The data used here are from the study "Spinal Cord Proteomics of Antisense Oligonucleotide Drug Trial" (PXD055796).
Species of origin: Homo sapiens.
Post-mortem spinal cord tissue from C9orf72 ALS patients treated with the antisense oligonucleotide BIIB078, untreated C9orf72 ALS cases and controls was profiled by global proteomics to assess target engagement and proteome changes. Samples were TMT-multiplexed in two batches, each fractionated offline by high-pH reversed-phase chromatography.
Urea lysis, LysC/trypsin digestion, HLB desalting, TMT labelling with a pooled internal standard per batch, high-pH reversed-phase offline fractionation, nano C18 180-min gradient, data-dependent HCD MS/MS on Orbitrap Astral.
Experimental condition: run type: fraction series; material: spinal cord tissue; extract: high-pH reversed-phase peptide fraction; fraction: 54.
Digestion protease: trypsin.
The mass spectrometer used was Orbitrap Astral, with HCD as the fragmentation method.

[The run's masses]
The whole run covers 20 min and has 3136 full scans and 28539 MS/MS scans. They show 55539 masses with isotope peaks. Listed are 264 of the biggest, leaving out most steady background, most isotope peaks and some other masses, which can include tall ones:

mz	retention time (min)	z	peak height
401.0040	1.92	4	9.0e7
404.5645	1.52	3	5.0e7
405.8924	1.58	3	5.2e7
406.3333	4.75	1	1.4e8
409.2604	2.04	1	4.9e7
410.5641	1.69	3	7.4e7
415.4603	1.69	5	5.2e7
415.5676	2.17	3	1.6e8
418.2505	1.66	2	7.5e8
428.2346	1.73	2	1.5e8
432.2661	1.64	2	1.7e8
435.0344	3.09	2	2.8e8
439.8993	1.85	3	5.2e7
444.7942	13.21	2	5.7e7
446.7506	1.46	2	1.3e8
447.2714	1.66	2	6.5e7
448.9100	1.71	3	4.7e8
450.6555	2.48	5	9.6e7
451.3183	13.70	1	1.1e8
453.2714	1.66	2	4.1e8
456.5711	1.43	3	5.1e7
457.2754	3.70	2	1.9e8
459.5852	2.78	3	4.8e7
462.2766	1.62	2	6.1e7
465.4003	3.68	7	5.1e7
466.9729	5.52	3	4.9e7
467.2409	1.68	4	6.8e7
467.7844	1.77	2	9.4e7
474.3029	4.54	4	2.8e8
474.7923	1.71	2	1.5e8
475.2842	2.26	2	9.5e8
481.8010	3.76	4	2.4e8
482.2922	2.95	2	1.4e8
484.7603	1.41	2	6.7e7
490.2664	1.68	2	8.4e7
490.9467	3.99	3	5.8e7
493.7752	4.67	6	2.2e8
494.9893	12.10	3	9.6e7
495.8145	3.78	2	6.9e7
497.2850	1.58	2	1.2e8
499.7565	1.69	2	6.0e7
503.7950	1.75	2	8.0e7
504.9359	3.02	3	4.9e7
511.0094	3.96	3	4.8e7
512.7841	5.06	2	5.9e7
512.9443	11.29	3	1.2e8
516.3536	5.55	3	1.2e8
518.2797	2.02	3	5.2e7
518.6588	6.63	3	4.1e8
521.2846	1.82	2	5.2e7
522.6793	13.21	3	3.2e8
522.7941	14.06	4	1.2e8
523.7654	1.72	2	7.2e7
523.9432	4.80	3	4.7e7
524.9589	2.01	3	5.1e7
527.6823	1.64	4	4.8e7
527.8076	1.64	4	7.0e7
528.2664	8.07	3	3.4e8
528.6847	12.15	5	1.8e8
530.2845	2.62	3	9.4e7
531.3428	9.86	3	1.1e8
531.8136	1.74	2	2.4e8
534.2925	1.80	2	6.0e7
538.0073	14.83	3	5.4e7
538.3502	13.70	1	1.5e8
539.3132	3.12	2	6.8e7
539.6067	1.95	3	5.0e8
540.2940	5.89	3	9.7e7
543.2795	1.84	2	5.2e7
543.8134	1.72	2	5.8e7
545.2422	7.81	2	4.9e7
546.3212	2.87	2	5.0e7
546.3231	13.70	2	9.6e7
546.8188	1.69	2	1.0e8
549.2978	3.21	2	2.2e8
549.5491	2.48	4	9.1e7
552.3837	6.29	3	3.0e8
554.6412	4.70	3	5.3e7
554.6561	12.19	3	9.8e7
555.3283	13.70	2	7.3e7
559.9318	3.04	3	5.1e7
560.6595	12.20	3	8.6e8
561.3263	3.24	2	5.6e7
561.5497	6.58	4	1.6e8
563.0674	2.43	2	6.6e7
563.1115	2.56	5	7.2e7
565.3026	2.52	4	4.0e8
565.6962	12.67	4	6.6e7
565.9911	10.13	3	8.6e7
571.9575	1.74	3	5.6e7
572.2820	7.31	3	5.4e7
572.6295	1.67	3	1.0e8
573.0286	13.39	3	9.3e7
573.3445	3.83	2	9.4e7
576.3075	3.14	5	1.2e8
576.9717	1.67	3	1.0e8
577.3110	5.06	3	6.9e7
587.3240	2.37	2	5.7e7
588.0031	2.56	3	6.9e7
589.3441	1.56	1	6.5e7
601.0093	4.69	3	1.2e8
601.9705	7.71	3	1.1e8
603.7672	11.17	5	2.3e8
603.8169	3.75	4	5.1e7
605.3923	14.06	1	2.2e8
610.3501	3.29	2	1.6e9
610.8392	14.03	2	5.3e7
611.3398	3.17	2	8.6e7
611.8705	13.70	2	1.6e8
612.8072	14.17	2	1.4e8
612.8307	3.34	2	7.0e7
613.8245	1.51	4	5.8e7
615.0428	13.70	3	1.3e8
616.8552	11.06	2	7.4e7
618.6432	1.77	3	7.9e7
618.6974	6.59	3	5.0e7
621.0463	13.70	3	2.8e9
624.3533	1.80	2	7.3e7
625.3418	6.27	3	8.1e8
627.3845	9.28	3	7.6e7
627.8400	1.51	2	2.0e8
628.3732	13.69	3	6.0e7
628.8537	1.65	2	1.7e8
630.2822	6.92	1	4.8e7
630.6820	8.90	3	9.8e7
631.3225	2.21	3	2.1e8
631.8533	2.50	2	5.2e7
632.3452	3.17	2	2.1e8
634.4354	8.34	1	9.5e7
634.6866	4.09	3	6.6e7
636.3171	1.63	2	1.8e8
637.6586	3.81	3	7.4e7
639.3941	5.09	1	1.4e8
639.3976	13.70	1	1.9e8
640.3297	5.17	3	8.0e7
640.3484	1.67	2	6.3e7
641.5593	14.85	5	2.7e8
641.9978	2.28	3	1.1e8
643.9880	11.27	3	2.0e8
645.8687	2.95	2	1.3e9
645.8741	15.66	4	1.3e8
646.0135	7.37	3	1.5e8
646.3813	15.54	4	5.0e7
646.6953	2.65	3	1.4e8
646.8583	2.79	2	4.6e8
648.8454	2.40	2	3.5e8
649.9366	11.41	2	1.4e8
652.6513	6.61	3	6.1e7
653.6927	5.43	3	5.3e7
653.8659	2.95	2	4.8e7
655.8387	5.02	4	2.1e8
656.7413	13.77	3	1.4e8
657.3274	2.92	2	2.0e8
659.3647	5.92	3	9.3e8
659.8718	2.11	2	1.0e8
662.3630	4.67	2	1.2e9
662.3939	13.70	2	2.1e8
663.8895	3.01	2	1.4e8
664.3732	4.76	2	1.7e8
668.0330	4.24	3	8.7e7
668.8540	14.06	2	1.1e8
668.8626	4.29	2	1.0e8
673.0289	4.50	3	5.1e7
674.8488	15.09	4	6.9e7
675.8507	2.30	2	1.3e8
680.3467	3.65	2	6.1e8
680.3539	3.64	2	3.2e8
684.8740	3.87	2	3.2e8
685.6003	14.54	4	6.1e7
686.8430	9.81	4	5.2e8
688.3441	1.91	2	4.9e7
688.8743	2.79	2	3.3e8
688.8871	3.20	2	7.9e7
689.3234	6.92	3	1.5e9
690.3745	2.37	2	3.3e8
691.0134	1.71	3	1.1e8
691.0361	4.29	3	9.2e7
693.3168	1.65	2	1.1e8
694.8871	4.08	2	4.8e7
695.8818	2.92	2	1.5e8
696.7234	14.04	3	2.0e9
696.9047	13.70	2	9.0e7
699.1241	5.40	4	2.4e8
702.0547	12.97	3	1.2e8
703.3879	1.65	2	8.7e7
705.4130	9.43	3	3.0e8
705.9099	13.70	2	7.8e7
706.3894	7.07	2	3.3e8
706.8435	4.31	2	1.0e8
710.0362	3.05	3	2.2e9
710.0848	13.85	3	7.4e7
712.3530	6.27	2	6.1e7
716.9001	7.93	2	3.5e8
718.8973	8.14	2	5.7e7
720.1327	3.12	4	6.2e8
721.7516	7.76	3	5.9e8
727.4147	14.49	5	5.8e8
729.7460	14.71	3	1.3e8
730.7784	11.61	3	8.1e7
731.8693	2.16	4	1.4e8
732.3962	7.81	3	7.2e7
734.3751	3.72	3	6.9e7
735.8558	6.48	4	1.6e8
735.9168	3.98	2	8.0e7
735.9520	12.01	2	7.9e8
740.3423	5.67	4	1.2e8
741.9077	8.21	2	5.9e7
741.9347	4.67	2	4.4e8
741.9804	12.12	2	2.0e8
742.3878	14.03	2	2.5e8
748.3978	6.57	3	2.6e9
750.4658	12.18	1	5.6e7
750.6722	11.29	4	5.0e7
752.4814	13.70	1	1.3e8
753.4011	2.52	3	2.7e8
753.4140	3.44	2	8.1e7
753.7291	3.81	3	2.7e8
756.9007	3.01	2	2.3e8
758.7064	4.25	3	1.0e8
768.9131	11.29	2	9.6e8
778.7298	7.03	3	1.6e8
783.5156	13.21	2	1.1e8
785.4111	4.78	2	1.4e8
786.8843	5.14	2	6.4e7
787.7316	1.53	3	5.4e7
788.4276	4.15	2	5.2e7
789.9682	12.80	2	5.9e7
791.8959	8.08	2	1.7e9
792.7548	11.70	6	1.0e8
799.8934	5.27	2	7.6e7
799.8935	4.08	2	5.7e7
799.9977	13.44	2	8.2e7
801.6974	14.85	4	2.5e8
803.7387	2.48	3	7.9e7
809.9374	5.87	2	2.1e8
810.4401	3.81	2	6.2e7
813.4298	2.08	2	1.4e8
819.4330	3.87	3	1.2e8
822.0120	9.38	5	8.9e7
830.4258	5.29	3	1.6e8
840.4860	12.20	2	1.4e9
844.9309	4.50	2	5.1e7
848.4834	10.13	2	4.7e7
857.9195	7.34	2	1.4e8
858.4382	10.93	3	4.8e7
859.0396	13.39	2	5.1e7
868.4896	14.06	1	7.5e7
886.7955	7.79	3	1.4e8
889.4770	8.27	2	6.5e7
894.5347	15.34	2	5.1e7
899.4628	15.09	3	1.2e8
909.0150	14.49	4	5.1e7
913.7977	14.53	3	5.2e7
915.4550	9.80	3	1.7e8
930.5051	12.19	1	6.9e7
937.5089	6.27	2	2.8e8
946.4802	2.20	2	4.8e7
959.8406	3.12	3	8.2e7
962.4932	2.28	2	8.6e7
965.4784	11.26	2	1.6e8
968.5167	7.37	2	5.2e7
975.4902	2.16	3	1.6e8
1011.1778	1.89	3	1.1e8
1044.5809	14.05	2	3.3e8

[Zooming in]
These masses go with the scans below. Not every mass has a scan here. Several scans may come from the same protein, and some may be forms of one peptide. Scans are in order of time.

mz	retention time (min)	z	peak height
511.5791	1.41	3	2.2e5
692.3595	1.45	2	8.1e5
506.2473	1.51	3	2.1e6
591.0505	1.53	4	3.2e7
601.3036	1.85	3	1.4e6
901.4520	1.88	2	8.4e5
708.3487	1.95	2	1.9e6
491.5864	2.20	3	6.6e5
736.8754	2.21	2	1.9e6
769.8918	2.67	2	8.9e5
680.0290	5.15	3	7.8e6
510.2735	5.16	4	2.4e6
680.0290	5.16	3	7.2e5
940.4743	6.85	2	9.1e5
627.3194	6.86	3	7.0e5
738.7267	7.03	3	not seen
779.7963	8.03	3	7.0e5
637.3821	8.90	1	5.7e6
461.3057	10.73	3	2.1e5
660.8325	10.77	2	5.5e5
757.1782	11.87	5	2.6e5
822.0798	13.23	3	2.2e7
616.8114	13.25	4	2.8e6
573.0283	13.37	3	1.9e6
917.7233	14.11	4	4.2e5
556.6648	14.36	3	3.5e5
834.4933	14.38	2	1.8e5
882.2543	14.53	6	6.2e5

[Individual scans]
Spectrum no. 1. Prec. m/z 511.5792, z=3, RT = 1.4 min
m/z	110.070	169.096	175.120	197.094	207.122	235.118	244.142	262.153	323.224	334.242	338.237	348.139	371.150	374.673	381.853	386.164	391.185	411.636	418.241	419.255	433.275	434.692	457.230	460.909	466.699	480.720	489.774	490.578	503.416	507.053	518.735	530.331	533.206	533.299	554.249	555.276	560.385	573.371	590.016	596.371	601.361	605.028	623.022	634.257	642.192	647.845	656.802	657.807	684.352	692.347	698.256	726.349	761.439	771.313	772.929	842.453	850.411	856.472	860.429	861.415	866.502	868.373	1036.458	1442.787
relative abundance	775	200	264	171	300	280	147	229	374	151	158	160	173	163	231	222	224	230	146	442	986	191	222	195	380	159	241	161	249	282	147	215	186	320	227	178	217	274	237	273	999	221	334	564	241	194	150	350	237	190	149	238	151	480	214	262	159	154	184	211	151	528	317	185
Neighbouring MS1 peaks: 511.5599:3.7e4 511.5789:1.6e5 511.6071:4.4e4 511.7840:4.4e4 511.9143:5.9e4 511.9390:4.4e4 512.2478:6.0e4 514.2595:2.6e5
Ions assigned:
mz,ion
110.070,immonium H
175.120,y1
244.142,y2-H2O
262.153,y2
334.242,a1
418.241,b6²⁺
433.275,b2
530.331,b3
573.371,a4
601.361,b4
698.256,y5
868.373,y7-CH4SO
Leading candidate: (+304.21)-GAPAPHC(+57.02)EM(+15.99)SR
Estimated confidence: near certain, 99%
Protein: Tapasin (TAPBP, O15533)

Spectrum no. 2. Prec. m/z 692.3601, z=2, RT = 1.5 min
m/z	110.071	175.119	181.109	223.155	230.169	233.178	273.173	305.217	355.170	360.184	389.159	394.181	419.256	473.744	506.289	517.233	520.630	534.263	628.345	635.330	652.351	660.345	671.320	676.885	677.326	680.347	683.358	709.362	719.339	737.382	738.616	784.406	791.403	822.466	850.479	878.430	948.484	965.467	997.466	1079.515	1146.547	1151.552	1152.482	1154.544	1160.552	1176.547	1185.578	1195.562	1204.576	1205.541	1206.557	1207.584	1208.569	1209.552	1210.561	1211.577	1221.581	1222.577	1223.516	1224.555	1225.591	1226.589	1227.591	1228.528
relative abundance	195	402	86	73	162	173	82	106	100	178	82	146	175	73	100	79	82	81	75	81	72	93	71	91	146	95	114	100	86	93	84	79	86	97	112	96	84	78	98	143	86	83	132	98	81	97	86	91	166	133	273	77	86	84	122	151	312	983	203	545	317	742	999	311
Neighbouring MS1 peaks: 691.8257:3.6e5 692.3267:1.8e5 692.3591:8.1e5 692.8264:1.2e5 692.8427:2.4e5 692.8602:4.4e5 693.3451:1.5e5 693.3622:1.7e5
Ions assigned:
mz,ion
175.119,y1
419.256,b1
506.289,b2
517.233,y5-NH3
534.263,y5
680.347,b4
683.358,precursor-H2O²⁺
737.382,b5
791.403,y8
878.430,y9
965.467,y10
Leading candidate: (+304.21)-NSSSGISGSQR
Estimated confidence: very likely, 90%
Protein: Serine protease HTRA2, mitochondrial (HTRA2, O43464)

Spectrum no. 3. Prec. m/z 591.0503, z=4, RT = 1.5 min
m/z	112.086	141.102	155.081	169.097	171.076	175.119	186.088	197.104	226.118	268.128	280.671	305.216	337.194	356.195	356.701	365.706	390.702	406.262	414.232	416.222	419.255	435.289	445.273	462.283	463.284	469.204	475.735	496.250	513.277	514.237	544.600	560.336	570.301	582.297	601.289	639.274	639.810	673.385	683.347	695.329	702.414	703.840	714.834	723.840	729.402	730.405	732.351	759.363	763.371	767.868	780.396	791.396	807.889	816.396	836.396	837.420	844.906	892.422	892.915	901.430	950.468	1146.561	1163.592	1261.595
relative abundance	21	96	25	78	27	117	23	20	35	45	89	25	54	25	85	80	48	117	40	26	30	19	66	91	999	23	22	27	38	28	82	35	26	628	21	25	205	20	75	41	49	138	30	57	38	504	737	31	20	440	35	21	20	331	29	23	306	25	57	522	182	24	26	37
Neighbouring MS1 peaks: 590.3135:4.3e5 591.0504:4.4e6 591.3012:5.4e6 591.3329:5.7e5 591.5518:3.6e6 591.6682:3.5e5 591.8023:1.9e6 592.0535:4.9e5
Ions assigned: no ion series assigned
Leading candidate: no peptide assigned

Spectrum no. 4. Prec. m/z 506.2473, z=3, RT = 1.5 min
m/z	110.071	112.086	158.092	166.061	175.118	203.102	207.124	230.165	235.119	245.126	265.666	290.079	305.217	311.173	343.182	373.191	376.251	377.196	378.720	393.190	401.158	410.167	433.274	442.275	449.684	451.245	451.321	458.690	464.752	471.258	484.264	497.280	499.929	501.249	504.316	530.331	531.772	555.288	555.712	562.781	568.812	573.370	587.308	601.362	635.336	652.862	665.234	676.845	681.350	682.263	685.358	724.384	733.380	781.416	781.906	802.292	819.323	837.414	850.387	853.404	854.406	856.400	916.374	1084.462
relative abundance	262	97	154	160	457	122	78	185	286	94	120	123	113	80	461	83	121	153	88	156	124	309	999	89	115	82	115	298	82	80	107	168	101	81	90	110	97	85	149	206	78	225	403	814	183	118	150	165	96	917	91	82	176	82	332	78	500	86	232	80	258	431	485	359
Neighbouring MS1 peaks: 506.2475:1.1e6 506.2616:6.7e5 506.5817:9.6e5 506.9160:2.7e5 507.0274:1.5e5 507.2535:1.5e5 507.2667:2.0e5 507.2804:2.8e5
Relative to scan 1, the neutral mass is about 16.00 Da lighter. The peaks in common include scan 1's b2, b4 and y1. Moved by the same mass: scan 1's y5 to 682.263.
Ions assigned:
mz,ion
110.071,immonium H
112.086,immonium R-NH3
158.092,y1-NH3
175.118,y1
207.124,int PH-CO
235.119,int PH
245.126,y2-NH3
290.079,int C(+57.02)E
393.190,y3
401.158,y6-H2O²⁺
410.167,y6²⁺
433.274,b2
449.684,y7-H2O²⁺
458.690,y7²⁺
562.781,b8²⁺
573.370,a4
601.362,b4
665.234,y5-NH3
682.263,y5
802.292,y6-NH3
819.323,y6
916.374,y7
1084.462,y9
Leading candidate: (+304.21)-GAPAPHC(+57.02)EMSR
Estimated confidence: near certain, 99%
Protein: Tapasin (TAPBP, O15533)

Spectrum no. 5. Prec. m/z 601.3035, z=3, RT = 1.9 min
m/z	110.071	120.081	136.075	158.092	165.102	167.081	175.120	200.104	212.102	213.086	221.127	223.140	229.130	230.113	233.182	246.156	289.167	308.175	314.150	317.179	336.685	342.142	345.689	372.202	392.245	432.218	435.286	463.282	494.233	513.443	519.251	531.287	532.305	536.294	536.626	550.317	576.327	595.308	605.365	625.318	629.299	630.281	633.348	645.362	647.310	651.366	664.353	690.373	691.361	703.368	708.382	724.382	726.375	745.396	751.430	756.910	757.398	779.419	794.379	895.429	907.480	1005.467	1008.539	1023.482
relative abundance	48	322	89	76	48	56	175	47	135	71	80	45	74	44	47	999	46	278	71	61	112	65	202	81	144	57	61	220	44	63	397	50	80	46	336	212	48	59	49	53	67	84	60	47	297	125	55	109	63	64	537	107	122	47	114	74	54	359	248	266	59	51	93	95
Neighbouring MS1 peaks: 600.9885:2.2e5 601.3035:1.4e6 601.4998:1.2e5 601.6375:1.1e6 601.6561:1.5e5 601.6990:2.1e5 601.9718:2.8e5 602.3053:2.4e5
Ions assigned:
mz,ion
120.081,immonium F
158.092,y1-NH3
175.120,y1
200.104,int AQ
212.102,int QT-H2O
229.130,y2-NH3
230.113,int QT
246.156,y2
392.245,b1
432.218,y4
435.286,a2
463.282,b2
519.251,y5
532.305,b3-H2O
550.317,b3
595.308,precursor-H2O³⁺
629.299,y6-H2O
630.281,y6-NH3
633.348,b4-H2O
647.310,y6
651.366,b4
690.373,b5-H2O
708.382,b5
751.430,a6
779.419,b6
794.379,y7
895.429,y8
907.480,b7
1005.467,y9-H2O
1008.539,b8
1023.482,y9
Leading candidate: (+304.21)-SASTGAQTFQSADAR
Estimated confidence: near certain, 99%
Protein: Sodium- and chloride-dependent glycine transporter 2 (SLC6A5, Q9Y345)

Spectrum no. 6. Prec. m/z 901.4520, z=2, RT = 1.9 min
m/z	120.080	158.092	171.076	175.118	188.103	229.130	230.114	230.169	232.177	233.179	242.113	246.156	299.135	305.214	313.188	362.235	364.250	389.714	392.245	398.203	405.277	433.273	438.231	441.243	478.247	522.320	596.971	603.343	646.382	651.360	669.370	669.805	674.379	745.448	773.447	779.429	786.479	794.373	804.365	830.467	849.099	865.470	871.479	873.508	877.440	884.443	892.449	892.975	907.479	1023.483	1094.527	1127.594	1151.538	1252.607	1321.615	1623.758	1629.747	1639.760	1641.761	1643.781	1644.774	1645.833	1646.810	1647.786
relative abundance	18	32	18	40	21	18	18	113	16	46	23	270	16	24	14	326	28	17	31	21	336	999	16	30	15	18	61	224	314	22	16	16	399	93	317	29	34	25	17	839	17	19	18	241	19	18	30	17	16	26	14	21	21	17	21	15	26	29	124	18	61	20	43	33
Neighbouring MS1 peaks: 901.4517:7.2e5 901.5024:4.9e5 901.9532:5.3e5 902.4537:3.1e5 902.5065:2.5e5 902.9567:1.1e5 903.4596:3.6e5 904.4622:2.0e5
Same neutral mass as scan 5, in a different charge state and at about the same time. The peaks in common include that scan's b1, b4, b6, b7, y1, y2, y7 and y9.
Ions assigned:
mz,ion
120.080,immonium F
158.092,y1-NH3
175.118,y1
229.130,y2-NH3
246.156,y2
305.214,cleaved tag
364.250,a1
392.245,b1
522.320,a3
651.360,b4
779.429,b6
794.373,y7
892.449,precursor-H2O²⁺
907.479,b7
1023.483,y9
1094.527,y10
1151.538,y11
1321.615,y13-H2O
Leading candidate: (+304.21)-SASTGAQTFQSADAR
Estimated confidence: very likely, 90%
Protein: Sodium- and chloride-dependent glycine transporter 2 (SLC6A5, Q9Y345)

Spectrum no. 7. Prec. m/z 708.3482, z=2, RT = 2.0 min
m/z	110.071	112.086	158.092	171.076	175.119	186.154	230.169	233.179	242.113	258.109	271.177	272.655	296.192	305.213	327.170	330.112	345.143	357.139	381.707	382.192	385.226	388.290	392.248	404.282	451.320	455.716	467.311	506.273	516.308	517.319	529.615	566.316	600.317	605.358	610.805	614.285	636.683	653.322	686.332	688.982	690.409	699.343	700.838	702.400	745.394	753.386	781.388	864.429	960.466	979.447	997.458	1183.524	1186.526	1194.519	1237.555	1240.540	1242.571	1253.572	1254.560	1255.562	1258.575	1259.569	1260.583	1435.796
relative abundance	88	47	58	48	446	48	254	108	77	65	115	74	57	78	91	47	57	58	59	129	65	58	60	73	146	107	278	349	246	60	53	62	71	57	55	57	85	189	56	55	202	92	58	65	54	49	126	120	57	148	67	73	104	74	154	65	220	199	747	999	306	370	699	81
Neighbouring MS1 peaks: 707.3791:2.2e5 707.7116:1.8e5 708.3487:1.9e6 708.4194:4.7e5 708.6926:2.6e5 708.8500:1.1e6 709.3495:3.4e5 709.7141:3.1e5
Ions assigned:
mz,ion
112.086,immonium R-NH3
158.092,y1-NH3
175.119,y1
271.177,y2-NH3
305.213,cleaved tag
345.143,int QES
382.192,y6²⁺
392.248,b1
506.273,y4
653.322,b3
699.343,precursor-H2O²⁺
753.386,a4
781.388,b4
864.429,y7
979.447,b6-H2O
997.458,b6
Leading candidate: (+304.21)-SC(+57.02)TQESMLR
Estimated confidence: near certain, 99%
Protein: Phospholipid-transporting ATPase IB (ATP8A2, Q9NTI2)

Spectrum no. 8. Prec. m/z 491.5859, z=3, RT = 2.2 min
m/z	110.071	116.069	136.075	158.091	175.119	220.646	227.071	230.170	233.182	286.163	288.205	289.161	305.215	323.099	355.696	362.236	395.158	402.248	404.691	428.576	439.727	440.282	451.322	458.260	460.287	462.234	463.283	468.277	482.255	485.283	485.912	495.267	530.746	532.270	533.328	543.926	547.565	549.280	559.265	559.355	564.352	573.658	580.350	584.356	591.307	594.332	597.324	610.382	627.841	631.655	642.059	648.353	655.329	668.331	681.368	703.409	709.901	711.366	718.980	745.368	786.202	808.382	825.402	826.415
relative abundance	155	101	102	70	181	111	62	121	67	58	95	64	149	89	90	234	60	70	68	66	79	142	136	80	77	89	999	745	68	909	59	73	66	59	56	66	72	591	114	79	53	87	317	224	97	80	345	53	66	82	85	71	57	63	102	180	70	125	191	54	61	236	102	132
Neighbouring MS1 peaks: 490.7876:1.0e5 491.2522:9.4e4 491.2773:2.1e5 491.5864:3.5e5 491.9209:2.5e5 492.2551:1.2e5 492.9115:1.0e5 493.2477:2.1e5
Ions assigned:
mz,ion
136.075,immonium Y
158.091,y1-NH3
175.119,y1
288.205,y2
305.215,cleaved tag
402.248,y3
440.282,a1
468.277,b1
485.283,y4-CH4SO
485.912,precursor-NH3³⁺
549.280,y4
584.356,y5-CH4SO
597.324,b2
648.353,y5
711.366,b3
745.368,y6-NH3
808.382,b4-NH3
825.402,b4
Leading candidate: (+304.21)-YENNVM(+15.99)NIR
Estimated confidence: near certain, 99%
Protein: Protein phosphatase 3 catalytic subunit alpha (PPP3CA, Q08209) (or a close relative)

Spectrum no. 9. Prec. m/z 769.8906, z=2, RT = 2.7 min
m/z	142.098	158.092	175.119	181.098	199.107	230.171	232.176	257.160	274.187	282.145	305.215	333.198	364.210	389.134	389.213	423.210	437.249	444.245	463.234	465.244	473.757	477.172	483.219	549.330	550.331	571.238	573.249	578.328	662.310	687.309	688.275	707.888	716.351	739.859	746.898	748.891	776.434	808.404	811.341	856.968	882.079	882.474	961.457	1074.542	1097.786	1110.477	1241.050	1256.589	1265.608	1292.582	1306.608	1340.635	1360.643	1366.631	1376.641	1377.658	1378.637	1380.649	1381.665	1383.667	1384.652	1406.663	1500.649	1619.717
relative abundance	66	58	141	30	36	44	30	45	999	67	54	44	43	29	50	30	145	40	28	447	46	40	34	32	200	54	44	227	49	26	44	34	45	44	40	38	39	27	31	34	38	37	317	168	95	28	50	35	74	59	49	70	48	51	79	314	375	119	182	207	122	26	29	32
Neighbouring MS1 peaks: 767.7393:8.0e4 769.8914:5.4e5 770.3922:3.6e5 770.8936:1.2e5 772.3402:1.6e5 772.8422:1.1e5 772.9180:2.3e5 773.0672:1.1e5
Ions assigned:
mz,ion
158.092,y1-NH3
175.119,y1
181.098,int PT-H2O
199.107,int PT
257.160,y2-NH3
274.187,y2
305.215,cleaved tag
389.213,y3
437.249,a1
465.244,b1
550.331,a2
573.249,int PTTSGE
578.328,b2
662.310,y6
776.434,b4
961.457,y9
1074.542,y10
1265.608,b9
Leading candidate: (+304.21)-C(+57.02)IPTTSGEDVR
Estimated confidence: near certain, 99%
Protein: Utrophin (UTRN, P46939)

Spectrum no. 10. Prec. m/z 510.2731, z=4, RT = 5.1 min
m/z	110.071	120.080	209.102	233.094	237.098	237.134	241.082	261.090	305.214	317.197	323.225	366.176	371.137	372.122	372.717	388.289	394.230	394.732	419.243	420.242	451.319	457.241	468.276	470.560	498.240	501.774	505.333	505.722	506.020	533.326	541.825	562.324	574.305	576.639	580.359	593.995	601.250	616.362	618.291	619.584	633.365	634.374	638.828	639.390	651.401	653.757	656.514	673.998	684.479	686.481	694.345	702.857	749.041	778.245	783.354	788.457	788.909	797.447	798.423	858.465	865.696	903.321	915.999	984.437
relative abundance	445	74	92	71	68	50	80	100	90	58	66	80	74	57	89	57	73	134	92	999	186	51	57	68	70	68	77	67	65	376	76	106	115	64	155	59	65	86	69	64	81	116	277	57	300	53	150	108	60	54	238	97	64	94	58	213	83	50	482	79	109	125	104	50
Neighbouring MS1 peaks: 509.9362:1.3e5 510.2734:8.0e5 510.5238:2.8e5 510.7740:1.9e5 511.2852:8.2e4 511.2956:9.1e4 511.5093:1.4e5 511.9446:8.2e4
Ions assigned:
mz,ion
110.071,immonium H
209.102,int HA
233.094,int EM-CO
237.134,int VH
261.090,int EM
305.214,cleaved tag
317.197,y3-H2O²⁺
366.176,int EVH
394.732,y4²⁺
420.242,b1
451.319,y1
505.333,a2
506.020,precursor-NH3⁴⁺
533.326,b2
574.305,y7²⁺
580.359,y2
616.362,b3-H2O
634.374,b3
638.828,y8²⁺
651.401,y3
694.345,b9²⁺
702.857,y9²⁺
788.457,y4
Leading candidate: (+304.21)-DLTQEMEVHAEK(+304.21)
Estimated confidence: near certain, 99%
Protein: Utrophin (UTRN, P46939)

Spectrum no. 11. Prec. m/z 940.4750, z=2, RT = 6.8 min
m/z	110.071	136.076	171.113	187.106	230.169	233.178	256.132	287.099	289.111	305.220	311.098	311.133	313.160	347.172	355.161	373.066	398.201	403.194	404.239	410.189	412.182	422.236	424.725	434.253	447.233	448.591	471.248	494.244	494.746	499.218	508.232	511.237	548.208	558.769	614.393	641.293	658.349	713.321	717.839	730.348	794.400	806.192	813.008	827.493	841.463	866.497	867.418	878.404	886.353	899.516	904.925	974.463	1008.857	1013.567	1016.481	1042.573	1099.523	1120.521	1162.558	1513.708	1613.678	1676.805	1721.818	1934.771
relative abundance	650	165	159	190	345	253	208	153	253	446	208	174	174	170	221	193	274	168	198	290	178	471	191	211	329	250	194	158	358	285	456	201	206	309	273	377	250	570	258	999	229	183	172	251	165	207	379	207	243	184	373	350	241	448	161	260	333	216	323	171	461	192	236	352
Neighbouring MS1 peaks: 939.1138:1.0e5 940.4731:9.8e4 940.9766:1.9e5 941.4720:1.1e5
Ions assigned:
mz,ion
447.233,y5
713.321,y8-NH3
730.348,y8
867.418,b5
Leading candidate: (+304.21)-DGFQDVLAPGEGSAGR
Estimated confidence: toss-up, 60%
Protein: Patatin-like phospholipase domain-containing protein 6 (PNPLA6, Q8IY17), if the peptide is right

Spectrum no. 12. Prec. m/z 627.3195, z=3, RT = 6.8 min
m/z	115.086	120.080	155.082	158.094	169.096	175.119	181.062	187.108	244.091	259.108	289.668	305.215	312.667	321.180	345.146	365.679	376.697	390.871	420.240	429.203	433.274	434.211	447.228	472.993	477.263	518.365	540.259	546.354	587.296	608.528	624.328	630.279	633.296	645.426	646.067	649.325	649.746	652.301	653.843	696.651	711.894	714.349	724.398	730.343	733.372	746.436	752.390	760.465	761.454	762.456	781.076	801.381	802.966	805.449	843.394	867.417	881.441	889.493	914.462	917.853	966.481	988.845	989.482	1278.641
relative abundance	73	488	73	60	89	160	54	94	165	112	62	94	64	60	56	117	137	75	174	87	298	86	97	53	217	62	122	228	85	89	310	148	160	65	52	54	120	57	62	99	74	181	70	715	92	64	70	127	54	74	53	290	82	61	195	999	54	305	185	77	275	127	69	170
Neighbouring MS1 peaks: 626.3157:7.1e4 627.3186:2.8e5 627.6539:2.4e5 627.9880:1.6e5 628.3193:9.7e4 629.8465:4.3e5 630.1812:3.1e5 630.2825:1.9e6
Ions assigned:
mz,ion
120.080,immonium F
155.082,int PG
158.094,y1-NH3
169.096,int AP
175.119,y1
244.091,int QD
305.215,cleaved tag
365.679,y8²⁺
420.240,b1
447.228,y5
477.263,b2
624.328,b3
633.296,y7
724.398,a4
730.343,y8
752.390,b4
801.381,y9
867.417,b5
914.462,y10
966.481,b6
Leading candidate: (+304.21)-DGFQDVLAPGEGSAGR
Estimated confidence: near certain, 99%
Protein: Patatin-like phospholipase domain-containing protein 6 (PNPLA6, Q8IY17)

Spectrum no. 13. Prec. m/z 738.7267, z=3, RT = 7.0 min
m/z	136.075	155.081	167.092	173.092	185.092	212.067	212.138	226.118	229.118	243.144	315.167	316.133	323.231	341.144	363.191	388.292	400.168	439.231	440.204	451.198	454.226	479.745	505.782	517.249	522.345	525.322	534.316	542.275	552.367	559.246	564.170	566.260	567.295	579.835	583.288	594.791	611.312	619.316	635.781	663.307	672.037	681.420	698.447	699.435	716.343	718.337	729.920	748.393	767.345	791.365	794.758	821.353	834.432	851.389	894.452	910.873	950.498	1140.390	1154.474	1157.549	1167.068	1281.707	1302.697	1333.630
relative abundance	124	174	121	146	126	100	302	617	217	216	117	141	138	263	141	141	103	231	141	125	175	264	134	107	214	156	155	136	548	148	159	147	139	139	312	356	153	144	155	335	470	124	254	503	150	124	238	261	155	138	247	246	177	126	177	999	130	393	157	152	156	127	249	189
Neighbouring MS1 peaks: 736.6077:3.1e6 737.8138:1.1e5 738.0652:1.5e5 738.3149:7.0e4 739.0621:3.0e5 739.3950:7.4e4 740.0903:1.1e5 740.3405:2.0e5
Ions assigned:
mz,ion
155.081,b2-H2O
173.092,b2
226.118,b3-H2O
315.167,b4
552.367,y2
611.312,b8
681.420,y3-H2O
699.435,y3
950.498,y15²⁺
1281.707,y8
Leading candidate: ATAAPAGAPPQPQDLEFTK(+304.21)
Estimated confidence: very likely, 85%
Protein: Cytochrome b-c1 complex subunit 2, mitochondrial (UQCRC2, P22695)

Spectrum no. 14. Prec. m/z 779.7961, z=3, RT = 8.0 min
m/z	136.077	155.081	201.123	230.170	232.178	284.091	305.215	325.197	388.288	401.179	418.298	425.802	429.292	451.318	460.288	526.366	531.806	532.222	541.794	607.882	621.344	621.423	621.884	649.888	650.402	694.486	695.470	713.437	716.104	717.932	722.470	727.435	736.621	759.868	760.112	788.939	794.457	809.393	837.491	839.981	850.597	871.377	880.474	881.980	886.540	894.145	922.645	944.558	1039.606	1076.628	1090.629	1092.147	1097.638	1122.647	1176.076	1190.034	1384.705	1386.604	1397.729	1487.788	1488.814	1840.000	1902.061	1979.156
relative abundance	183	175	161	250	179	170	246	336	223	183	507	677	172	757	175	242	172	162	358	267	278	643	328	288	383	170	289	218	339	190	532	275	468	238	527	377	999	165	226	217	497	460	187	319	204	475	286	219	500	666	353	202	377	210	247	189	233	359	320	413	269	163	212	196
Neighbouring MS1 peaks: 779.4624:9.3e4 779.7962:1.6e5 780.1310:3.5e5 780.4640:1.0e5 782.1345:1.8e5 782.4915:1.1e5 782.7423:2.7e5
Ions assigned:
mz,ion
136.077,immonium Y
305.215,cleaved tag
418.298,b1
425.802,b2²⁺
451.318,y1
621.344,y9-H2O²⁺
621.423,y3
649.888,b6²⁺
722.470,y4
850.597,b2
1039.606,y7
1487.788,y11
1902.061,y12-H2O
Leading candidate: (+304.21)-LK(+304.21)PMYGPGYTGLK(+304.21)
Estimated confidence: near certain, 99%
Protein: Ubiquitin carboxyl-terminal hydrolase 13 (USP13, Q92995)

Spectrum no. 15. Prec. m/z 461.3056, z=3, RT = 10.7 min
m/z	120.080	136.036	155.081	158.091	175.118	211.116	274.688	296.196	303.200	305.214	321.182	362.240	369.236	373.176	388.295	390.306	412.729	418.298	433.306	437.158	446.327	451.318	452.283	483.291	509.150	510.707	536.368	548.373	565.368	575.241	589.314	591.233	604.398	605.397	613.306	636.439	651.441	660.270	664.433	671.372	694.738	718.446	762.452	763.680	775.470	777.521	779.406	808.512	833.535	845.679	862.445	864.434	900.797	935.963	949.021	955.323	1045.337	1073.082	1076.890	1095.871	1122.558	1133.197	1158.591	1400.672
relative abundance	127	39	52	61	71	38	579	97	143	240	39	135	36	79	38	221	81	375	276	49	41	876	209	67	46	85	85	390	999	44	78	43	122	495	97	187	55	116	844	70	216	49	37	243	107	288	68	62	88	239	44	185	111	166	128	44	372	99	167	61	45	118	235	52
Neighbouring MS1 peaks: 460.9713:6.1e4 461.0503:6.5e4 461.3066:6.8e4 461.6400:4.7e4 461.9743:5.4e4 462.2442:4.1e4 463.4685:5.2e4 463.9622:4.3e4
Ions assigned:
mz,ion
120.080,immonium F
155.081,int GP
274.688,y2²⁺
303.200,y3²⁺
305.214,cleaved tag
390.306,a1
418.298,b1
433.306,y1-H2O
451.318,y1
548.373,y2
565.368,b2
605.397,y3
636.439,a3
664.433,b3
777.521,b4
Leading candidate: (+304.21)-IFVLGPK(+304.21)
Estimated confidence: toss-up, 50%
Also possible: (+304.21)-IFVIGPK(+304.21) (toss-up, 50%)
Protein: Elongation factor-like GTPase 1 (EFL1, Q7Z2Z2) (or a close relative)

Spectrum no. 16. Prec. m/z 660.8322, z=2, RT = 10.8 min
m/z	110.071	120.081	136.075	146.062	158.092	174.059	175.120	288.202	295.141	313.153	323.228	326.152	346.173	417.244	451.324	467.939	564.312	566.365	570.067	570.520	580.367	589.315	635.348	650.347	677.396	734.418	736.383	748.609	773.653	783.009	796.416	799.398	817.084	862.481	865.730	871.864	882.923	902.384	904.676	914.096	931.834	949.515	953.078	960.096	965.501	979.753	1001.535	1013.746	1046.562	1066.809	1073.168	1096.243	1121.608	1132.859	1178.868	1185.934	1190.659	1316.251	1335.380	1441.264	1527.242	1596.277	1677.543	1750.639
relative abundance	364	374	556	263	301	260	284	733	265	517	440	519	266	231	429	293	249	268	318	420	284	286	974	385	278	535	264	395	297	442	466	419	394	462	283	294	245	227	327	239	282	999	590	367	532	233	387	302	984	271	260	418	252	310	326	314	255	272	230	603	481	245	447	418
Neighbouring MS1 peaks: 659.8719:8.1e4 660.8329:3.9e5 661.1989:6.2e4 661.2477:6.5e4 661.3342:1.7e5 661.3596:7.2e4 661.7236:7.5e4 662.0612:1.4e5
Ions assigned:
mz,ion
120.081,immonium F
146.062,a1
158.092,y1-NH3
174.059,b1
175.120,y1
288.202,y2
295.141,int PSQ-H2O
313.153,int PSQ
417.244,y3
564.312,y4
635.348,y5
734.418,y6
862.481,y7
949.515,y8
1046.562,y9
Leading candidate: (+42.01)-MTPSQVAFEIR
Estimated confidence: near certain, 99%
Protein: Glycerophosphocholine phosphodiesterase GPCPD1 (GPCPD1, Q9NPB8)

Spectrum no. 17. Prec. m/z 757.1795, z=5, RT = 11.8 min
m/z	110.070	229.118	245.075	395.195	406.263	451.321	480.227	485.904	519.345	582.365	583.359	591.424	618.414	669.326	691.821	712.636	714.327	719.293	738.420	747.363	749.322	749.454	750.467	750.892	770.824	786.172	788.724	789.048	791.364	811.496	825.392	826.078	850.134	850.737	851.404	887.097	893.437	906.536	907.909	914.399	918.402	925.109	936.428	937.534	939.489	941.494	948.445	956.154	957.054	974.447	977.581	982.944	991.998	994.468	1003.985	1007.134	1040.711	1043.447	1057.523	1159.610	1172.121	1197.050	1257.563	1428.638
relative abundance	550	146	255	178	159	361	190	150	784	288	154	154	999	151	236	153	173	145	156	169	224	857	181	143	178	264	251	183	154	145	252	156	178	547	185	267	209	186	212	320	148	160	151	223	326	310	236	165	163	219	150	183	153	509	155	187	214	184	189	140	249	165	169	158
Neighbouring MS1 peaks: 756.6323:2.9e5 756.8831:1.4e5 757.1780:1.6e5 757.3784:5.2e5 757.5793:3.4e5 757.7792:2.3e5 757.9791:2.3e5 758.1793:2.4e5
Ions assigned:
mz,ion
110.070,immonium H
406.263,b1
451.321,y1
519.345,b2
582.365,y2
618.414,b3
749.454,b4
939.489,y5
Leading candidate: (+304.21)-TLVMLDEQGEQLDRVEEGMNHINQDMK(+304.21) via the M+1 peak
Estimated confidence: toss-up, 45%
Also possible: (+304.21)-TLVMLDEQGEQLDRVEEGMN(+0.98)HINQDMK(+304.21) (long shot, 30%); (+304.21)-TLVMLDEQ(+0.98)GEQLDRVEEGMNHINQDMK(+304.21) (long shot, 5%); (+304.21)-TLVMLDEQGEQ(+0.98)LDRVEEGMNHINQDMK(+304.21) (long shot, 5%)
Protein: a variant or close relative of Synaptosomal-associated protein 25 (SNAP25, P60880)

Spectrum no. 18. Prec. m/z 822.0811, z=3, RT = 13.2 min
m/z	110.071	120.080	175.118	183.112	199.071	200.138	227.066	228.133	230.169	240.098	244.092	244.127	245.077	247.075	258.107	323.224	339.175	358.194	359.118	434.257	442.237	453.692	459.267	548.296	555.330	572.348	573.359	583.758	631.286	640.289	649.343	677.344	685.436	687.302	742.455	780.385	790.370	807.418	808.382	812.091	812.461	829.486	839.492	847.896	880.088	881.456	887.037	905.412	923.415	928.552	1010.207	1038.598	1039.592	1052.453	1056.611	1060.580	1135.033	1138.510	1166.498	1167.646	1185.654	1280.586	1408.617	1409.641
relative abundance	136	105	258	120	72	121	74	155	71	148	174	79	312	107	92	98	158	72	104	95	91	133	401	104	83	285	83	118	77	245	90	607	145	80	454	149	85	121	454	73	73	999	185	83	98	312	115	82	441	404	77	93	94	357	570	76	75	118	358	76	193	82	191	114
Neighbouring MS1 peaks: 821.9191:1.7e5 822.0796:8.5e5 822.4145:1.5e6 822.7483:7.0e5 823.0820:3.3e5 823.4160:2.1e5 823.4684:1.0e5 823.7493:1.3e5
Ions assigned:
mz,ion
175.118,y1
200.138,int NL-CO
227.066,int DE-H2O
228.133,int NL
240.098,int EQ-H2O
244.092,int NE
244.127,int VSG
245.077,int DE
247.075,int MD
258.107,int EQ
359.118,int DEN
434.257,b1
442.237,y4-NH3
459.267,y4
548.296,b2
555.330,y5-NH3
572.348,y5
649.343,a3
677.344,b3
685.436,y6
742.455,y7
780.385,a4
790.370,b4-H2O
808.382,b4
812.461,y8-NH3
829.486,y8
905.412,b5-H2O
923.415,b5
928.552,y9
1038.598,y10-H2O
1039.592,y10-NH3
1052.453,b6
1056.611,y10
1166.498,b7
1167.646,y11-H2O
1185.654,y11
1408.617,b9
Leading candidate: (+304.21)-ENEMDENLEQVSGIIGNLR
Estimated confidence: near certain, 99%
Protein: Synaptosomal-associated protein 25 (SNAP25, P60880)

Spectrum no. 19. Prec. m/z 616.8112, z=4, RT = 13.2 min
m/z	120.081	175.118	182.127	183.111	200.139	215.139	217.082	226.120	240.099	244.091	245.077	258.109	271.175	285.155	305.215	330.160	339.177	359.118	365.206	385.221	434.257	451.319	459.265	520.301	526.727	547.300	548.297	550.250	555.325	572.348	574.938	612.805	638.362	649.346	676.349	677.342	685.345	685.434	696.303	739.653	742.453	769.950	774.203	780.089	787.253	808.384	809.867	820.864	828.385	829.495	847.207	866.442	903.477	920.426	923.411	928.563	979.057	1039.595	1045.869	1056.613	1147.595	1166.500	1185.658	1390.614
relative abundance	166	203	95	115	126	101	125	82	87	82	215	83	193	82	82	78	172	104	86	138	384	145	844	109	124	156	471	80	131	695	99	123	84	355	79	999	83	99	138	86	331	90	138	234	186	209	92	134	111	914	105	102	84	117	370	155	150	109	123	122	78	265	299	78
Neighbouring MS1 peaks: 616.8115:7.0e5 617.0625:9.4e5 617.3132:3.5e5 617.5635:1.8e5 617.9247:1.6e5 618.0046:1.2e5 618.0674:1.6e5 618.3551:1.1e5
The same neutral mass as scan 18, in a different charge state and at about the same time. Recurring here: that scan's y4, y5, y6, y7, y8, y9, y10 and y11.
Ions assigned:
mz,ion
175.118,y1
217.082,int DE-CO
240.099,int EQ-H2O
244.091,int NE
245.077,int DE
258.109,int EQ
271.175,y2-NH3
285.155,int IGN
305.215,cleaved tag
359.118,int DEN
385.221,y3-NH3
434.257,b1
459.265,y4
520.301,a2
548.297,b2
555.325,y5-NH3
572.348,y5
649.346,a3
677.342,b3
685.434,y6
742.453,y7
808.384,b4
829.495,y8
923.411,b5
928.563,y9
1039.595,y10-NH3
1056.613,y10
1166.500,b7
1185.658,y11
1390.614,b9-H2O
Leading candidate: (+304.21)-ENEMDENLEQVSGIIGNLR
Estimated confidence: near certain, 99%
Protein: Synaptosomal-associated protein 25 (SNAP25, P60880)

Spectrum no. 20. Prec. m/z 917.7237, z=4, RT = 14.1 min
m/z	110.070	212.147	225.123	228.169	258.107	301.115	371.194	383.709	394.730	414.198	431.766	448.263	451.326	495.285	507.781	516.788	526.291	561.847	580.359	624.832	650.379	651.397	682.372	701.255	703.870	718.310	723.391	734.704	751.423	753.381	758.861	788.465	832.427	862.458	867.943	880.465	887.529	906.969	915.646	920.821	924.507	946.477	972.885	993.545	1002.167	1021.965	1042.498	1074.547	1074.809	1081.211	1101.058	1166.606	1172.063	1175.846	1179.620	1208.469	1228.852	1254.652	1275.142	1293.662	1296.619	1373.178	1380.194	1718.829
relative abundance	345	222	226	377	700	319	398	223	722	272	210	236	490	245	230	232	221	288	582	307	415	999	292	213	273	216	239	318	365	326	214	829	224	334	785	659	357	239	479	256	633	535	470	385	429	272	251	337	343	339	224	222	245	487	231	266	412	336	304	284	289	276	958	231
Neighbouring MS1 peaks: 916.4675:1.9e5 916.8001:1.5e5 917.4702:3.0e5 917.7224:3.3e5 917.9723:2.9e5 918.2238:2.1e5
Ions assigned:
mz,ion
110.070,immonium H
371.194,int LQE
394.730,y4²⁺
451.326,y1
516.788,b7-NH3²⁺
580.359,y2
651.397,y3
703.870,b10²⁺
753.381,y10²⁺
788.465,y4
832.427,b12²⁺
862.458,b5-NH3
880.465,b13-NH3²⁺
887.529,y5
1293.662,b9
Leading candidate: (+304.21)-RSTTELGEN(+0.98)LQELRDLTQEMEVHAEK(+304.21) via the M+2 peak
Estimated confidence: very likely, 85%
Protein: Utrophin (UTRN, P46939)

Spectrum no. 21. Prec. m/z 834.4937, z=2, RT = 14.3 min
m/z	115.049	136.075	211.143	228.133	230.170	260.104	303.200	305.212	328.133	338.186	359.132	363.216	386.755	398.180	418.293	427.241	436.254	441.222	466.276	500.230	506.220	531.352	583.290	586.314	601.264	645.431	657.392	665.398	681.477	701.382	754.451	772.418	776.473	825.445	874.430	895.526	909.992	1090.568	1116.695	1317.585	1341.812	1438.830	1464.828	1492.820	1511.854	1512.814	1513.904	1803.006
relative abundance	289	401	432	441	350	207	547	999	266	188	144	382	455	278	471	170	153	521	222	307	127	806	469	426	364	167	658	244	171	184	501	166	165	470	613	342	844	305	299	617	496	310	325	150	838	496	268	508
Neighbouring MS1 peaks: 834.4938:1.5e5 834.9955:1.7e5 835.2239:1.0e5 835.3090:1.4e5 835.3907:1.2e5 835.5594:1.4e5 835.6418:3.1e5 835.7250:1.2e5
Ions assigned:
mz,ion
136.075,immonium Y
338.186,y2
418.293,b1
645.431,b4
665.398,y5
776.473,b5
1116.695,b8
Leading candidate: (+304.21)-IVGAMVQIITYR
Estimated confidence: very likely, 90%
Protein: Myeloperoxidase (MPO, P05164)

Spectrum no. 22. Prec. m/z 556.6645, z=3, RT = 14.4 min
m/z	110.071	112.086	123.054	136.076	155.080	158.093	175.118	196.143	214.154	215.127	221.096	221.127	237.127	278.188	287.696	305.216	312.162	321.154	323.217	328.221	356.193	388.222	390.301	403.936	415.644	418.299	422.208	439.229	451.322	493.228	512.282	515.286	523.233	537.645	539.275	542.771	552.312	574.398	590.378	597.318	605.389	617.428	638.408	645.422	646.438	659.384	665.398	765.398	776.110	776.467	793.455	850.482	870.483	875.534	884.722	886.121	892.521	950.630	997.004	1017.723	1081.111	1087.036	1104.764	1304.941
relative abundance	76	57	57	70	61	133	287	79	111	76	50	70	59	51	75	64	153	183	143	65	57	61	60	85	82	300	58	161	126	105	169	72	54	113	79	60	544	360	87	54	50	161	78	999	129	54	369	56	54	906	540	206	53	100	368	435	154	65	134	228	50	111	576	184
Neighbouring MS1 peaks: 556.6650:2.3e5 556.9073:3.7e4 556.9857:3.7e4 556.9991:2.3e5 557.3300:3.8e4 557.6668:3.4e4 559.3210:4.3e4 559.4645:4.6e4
The same neutral mass as scan 21, in a different charge state and at about the same time. Recurring here: scan 21's b1, b4, b5 and y5.
Ions assigned:
mz,ion
112.086,immonium R-NH3
136.076,immonium Y
158.093,y1-NH3
175.118,y1
305.216,cleaved tag
321.154,y2-NH3
328.221,int IIT
388.222,y6-H2O²⁺
390.301,a1
418.299,b1
422.208,y3-NH3
439.229,y3
512.282,y8²⁺
552.312,y4
574.398,b3
617.428,a4
645.422,b4
665.398,y5
776.467,b5
793.455,y6
875.534,b6
892.521,y7
Leading candidate: (+304.21)-IVGAMVQIITYR
Estimated confidence: near certain, 99%
Protein: Myeloperoxidase (MPO, P05164)

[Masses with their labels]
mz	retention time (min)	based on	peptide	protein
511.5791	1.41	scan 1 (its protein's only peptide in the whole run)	(+304.21)-GAPAPHC(+57.02)EM(+15.99)SR	TAPBP (rests on one peptide)
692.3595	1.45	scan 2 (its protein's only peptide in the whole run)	(+304.21)-NSSSGISGSQR	HTRA2 (rests on one peptide)
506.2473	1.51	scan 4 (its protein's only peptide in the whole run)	(+304.21)-GAPAPHC(+57.02)EMSR	TAPBP (rests on one peptide)
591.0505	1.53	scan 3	unlabelled	-
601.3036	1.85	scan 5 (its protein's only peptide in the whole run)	(+304.21)-SASTGAQTFQSADAR	SLC6A5 (rests on one peptide)
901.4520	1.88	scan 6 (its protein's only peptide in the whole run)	(+304.21)-SASTGAQTFQSADAR	SLC6A5 (rests on one peptide)
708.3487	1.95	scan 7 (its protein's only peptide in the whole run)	(+304.21)-SC(+57.02)TQESMLR	ATP8A2 (rests on one peptide)
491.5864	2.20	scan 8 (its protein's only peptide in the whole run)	(+304.21)-YENNVM(+15.99)NIR	PPP3CA (or a close relative) (rests on one peptide)
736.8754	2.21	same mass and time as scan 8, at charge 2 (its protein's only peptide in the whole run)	(+304.21)-YENNVM(+15.99)NIR	PPP3CA (or a close relative) (rests on one peptide)
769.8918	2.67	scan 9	(+304.21)-C(+57.02)IPTTSGEDVR	UTRN
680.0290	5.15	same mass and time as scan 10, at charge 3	(+304.21)-DLTQEMEVHAEK(+304.21)	UTRN
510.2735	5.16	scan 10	(+304.21)-DLTQEMEVHAEK(+304.21)	UTRN
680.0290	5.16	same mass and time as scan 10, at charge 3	(+304.21)-DLTQEMEVHAEK(+304.21)	UTRN
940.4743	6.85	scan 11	(+304.21)-DGFQDVLAPGEGSAGR (uncertain)	PNPLA6, if the peptide is right
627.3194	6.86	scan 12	(+304.21)-DGFQDVLAPGEGSAGR	PNPLA6
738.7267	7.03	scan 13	ATAAPAGAPPQPQDLEFTK(+304.21)	UQCRC2
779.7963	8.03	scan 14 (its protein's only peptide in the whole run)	(+304.21)-LK(+304.21)PMYGPGYTGLK(+304.21)	USP13 (rests on one peptide)
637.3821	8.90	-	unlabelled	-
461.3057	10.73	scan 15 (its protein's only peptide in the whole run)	(+304.21)-IFVLGPK(+304.21) (I or L uncertain)	EFL1 (or a close relative) (rests on one peptide)
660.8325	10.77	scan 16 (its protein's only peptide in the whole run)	(+42.01)-MTPSQVAFEIR	GPCPD1 (rests on one peptide)
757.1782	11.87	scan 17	(+304.21)-TLVMLDEQGEQLDRVEEGMNHINQDMK(+304.21) via the M+1 peak (uncertain)	a variant or close relative of SNAP25
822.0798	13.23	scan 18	(+304.21)-ENEMDENLEQVSGIIGNLR	SNAP25
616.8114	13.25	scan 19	(+304.21)-ENEMDENLEQVSGIIGNLR	SNAP25
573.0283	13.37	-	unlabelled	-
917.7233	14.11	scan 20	(+304.21)-RSTTELGEN(+0.98)LQELRDLTQEMEVHAEK(+304.21) via the M+2 peak	UTRN
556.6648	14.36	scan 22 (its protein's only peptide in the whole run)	(+304.21)-IVGAMVQIITYR	MPO (rests on one peptide)
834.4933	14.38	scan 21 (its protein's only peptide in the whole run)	(+304.21)-IVGAMVQIITYR	MPO (rests on one peptide)
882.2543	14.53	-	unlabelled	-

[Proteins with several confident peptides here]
- Scans 9, 10 and 20: 3 peptides of Utrophin (UTRN, P46939). These scans cover residues 2110-2135 and 3117-3127 of its 3433 residues.
- Scans 17, 18 and 19: 2 peptides of Synaptosomal-associated protein 25 (SNAP25, P60880) or of its close relatives.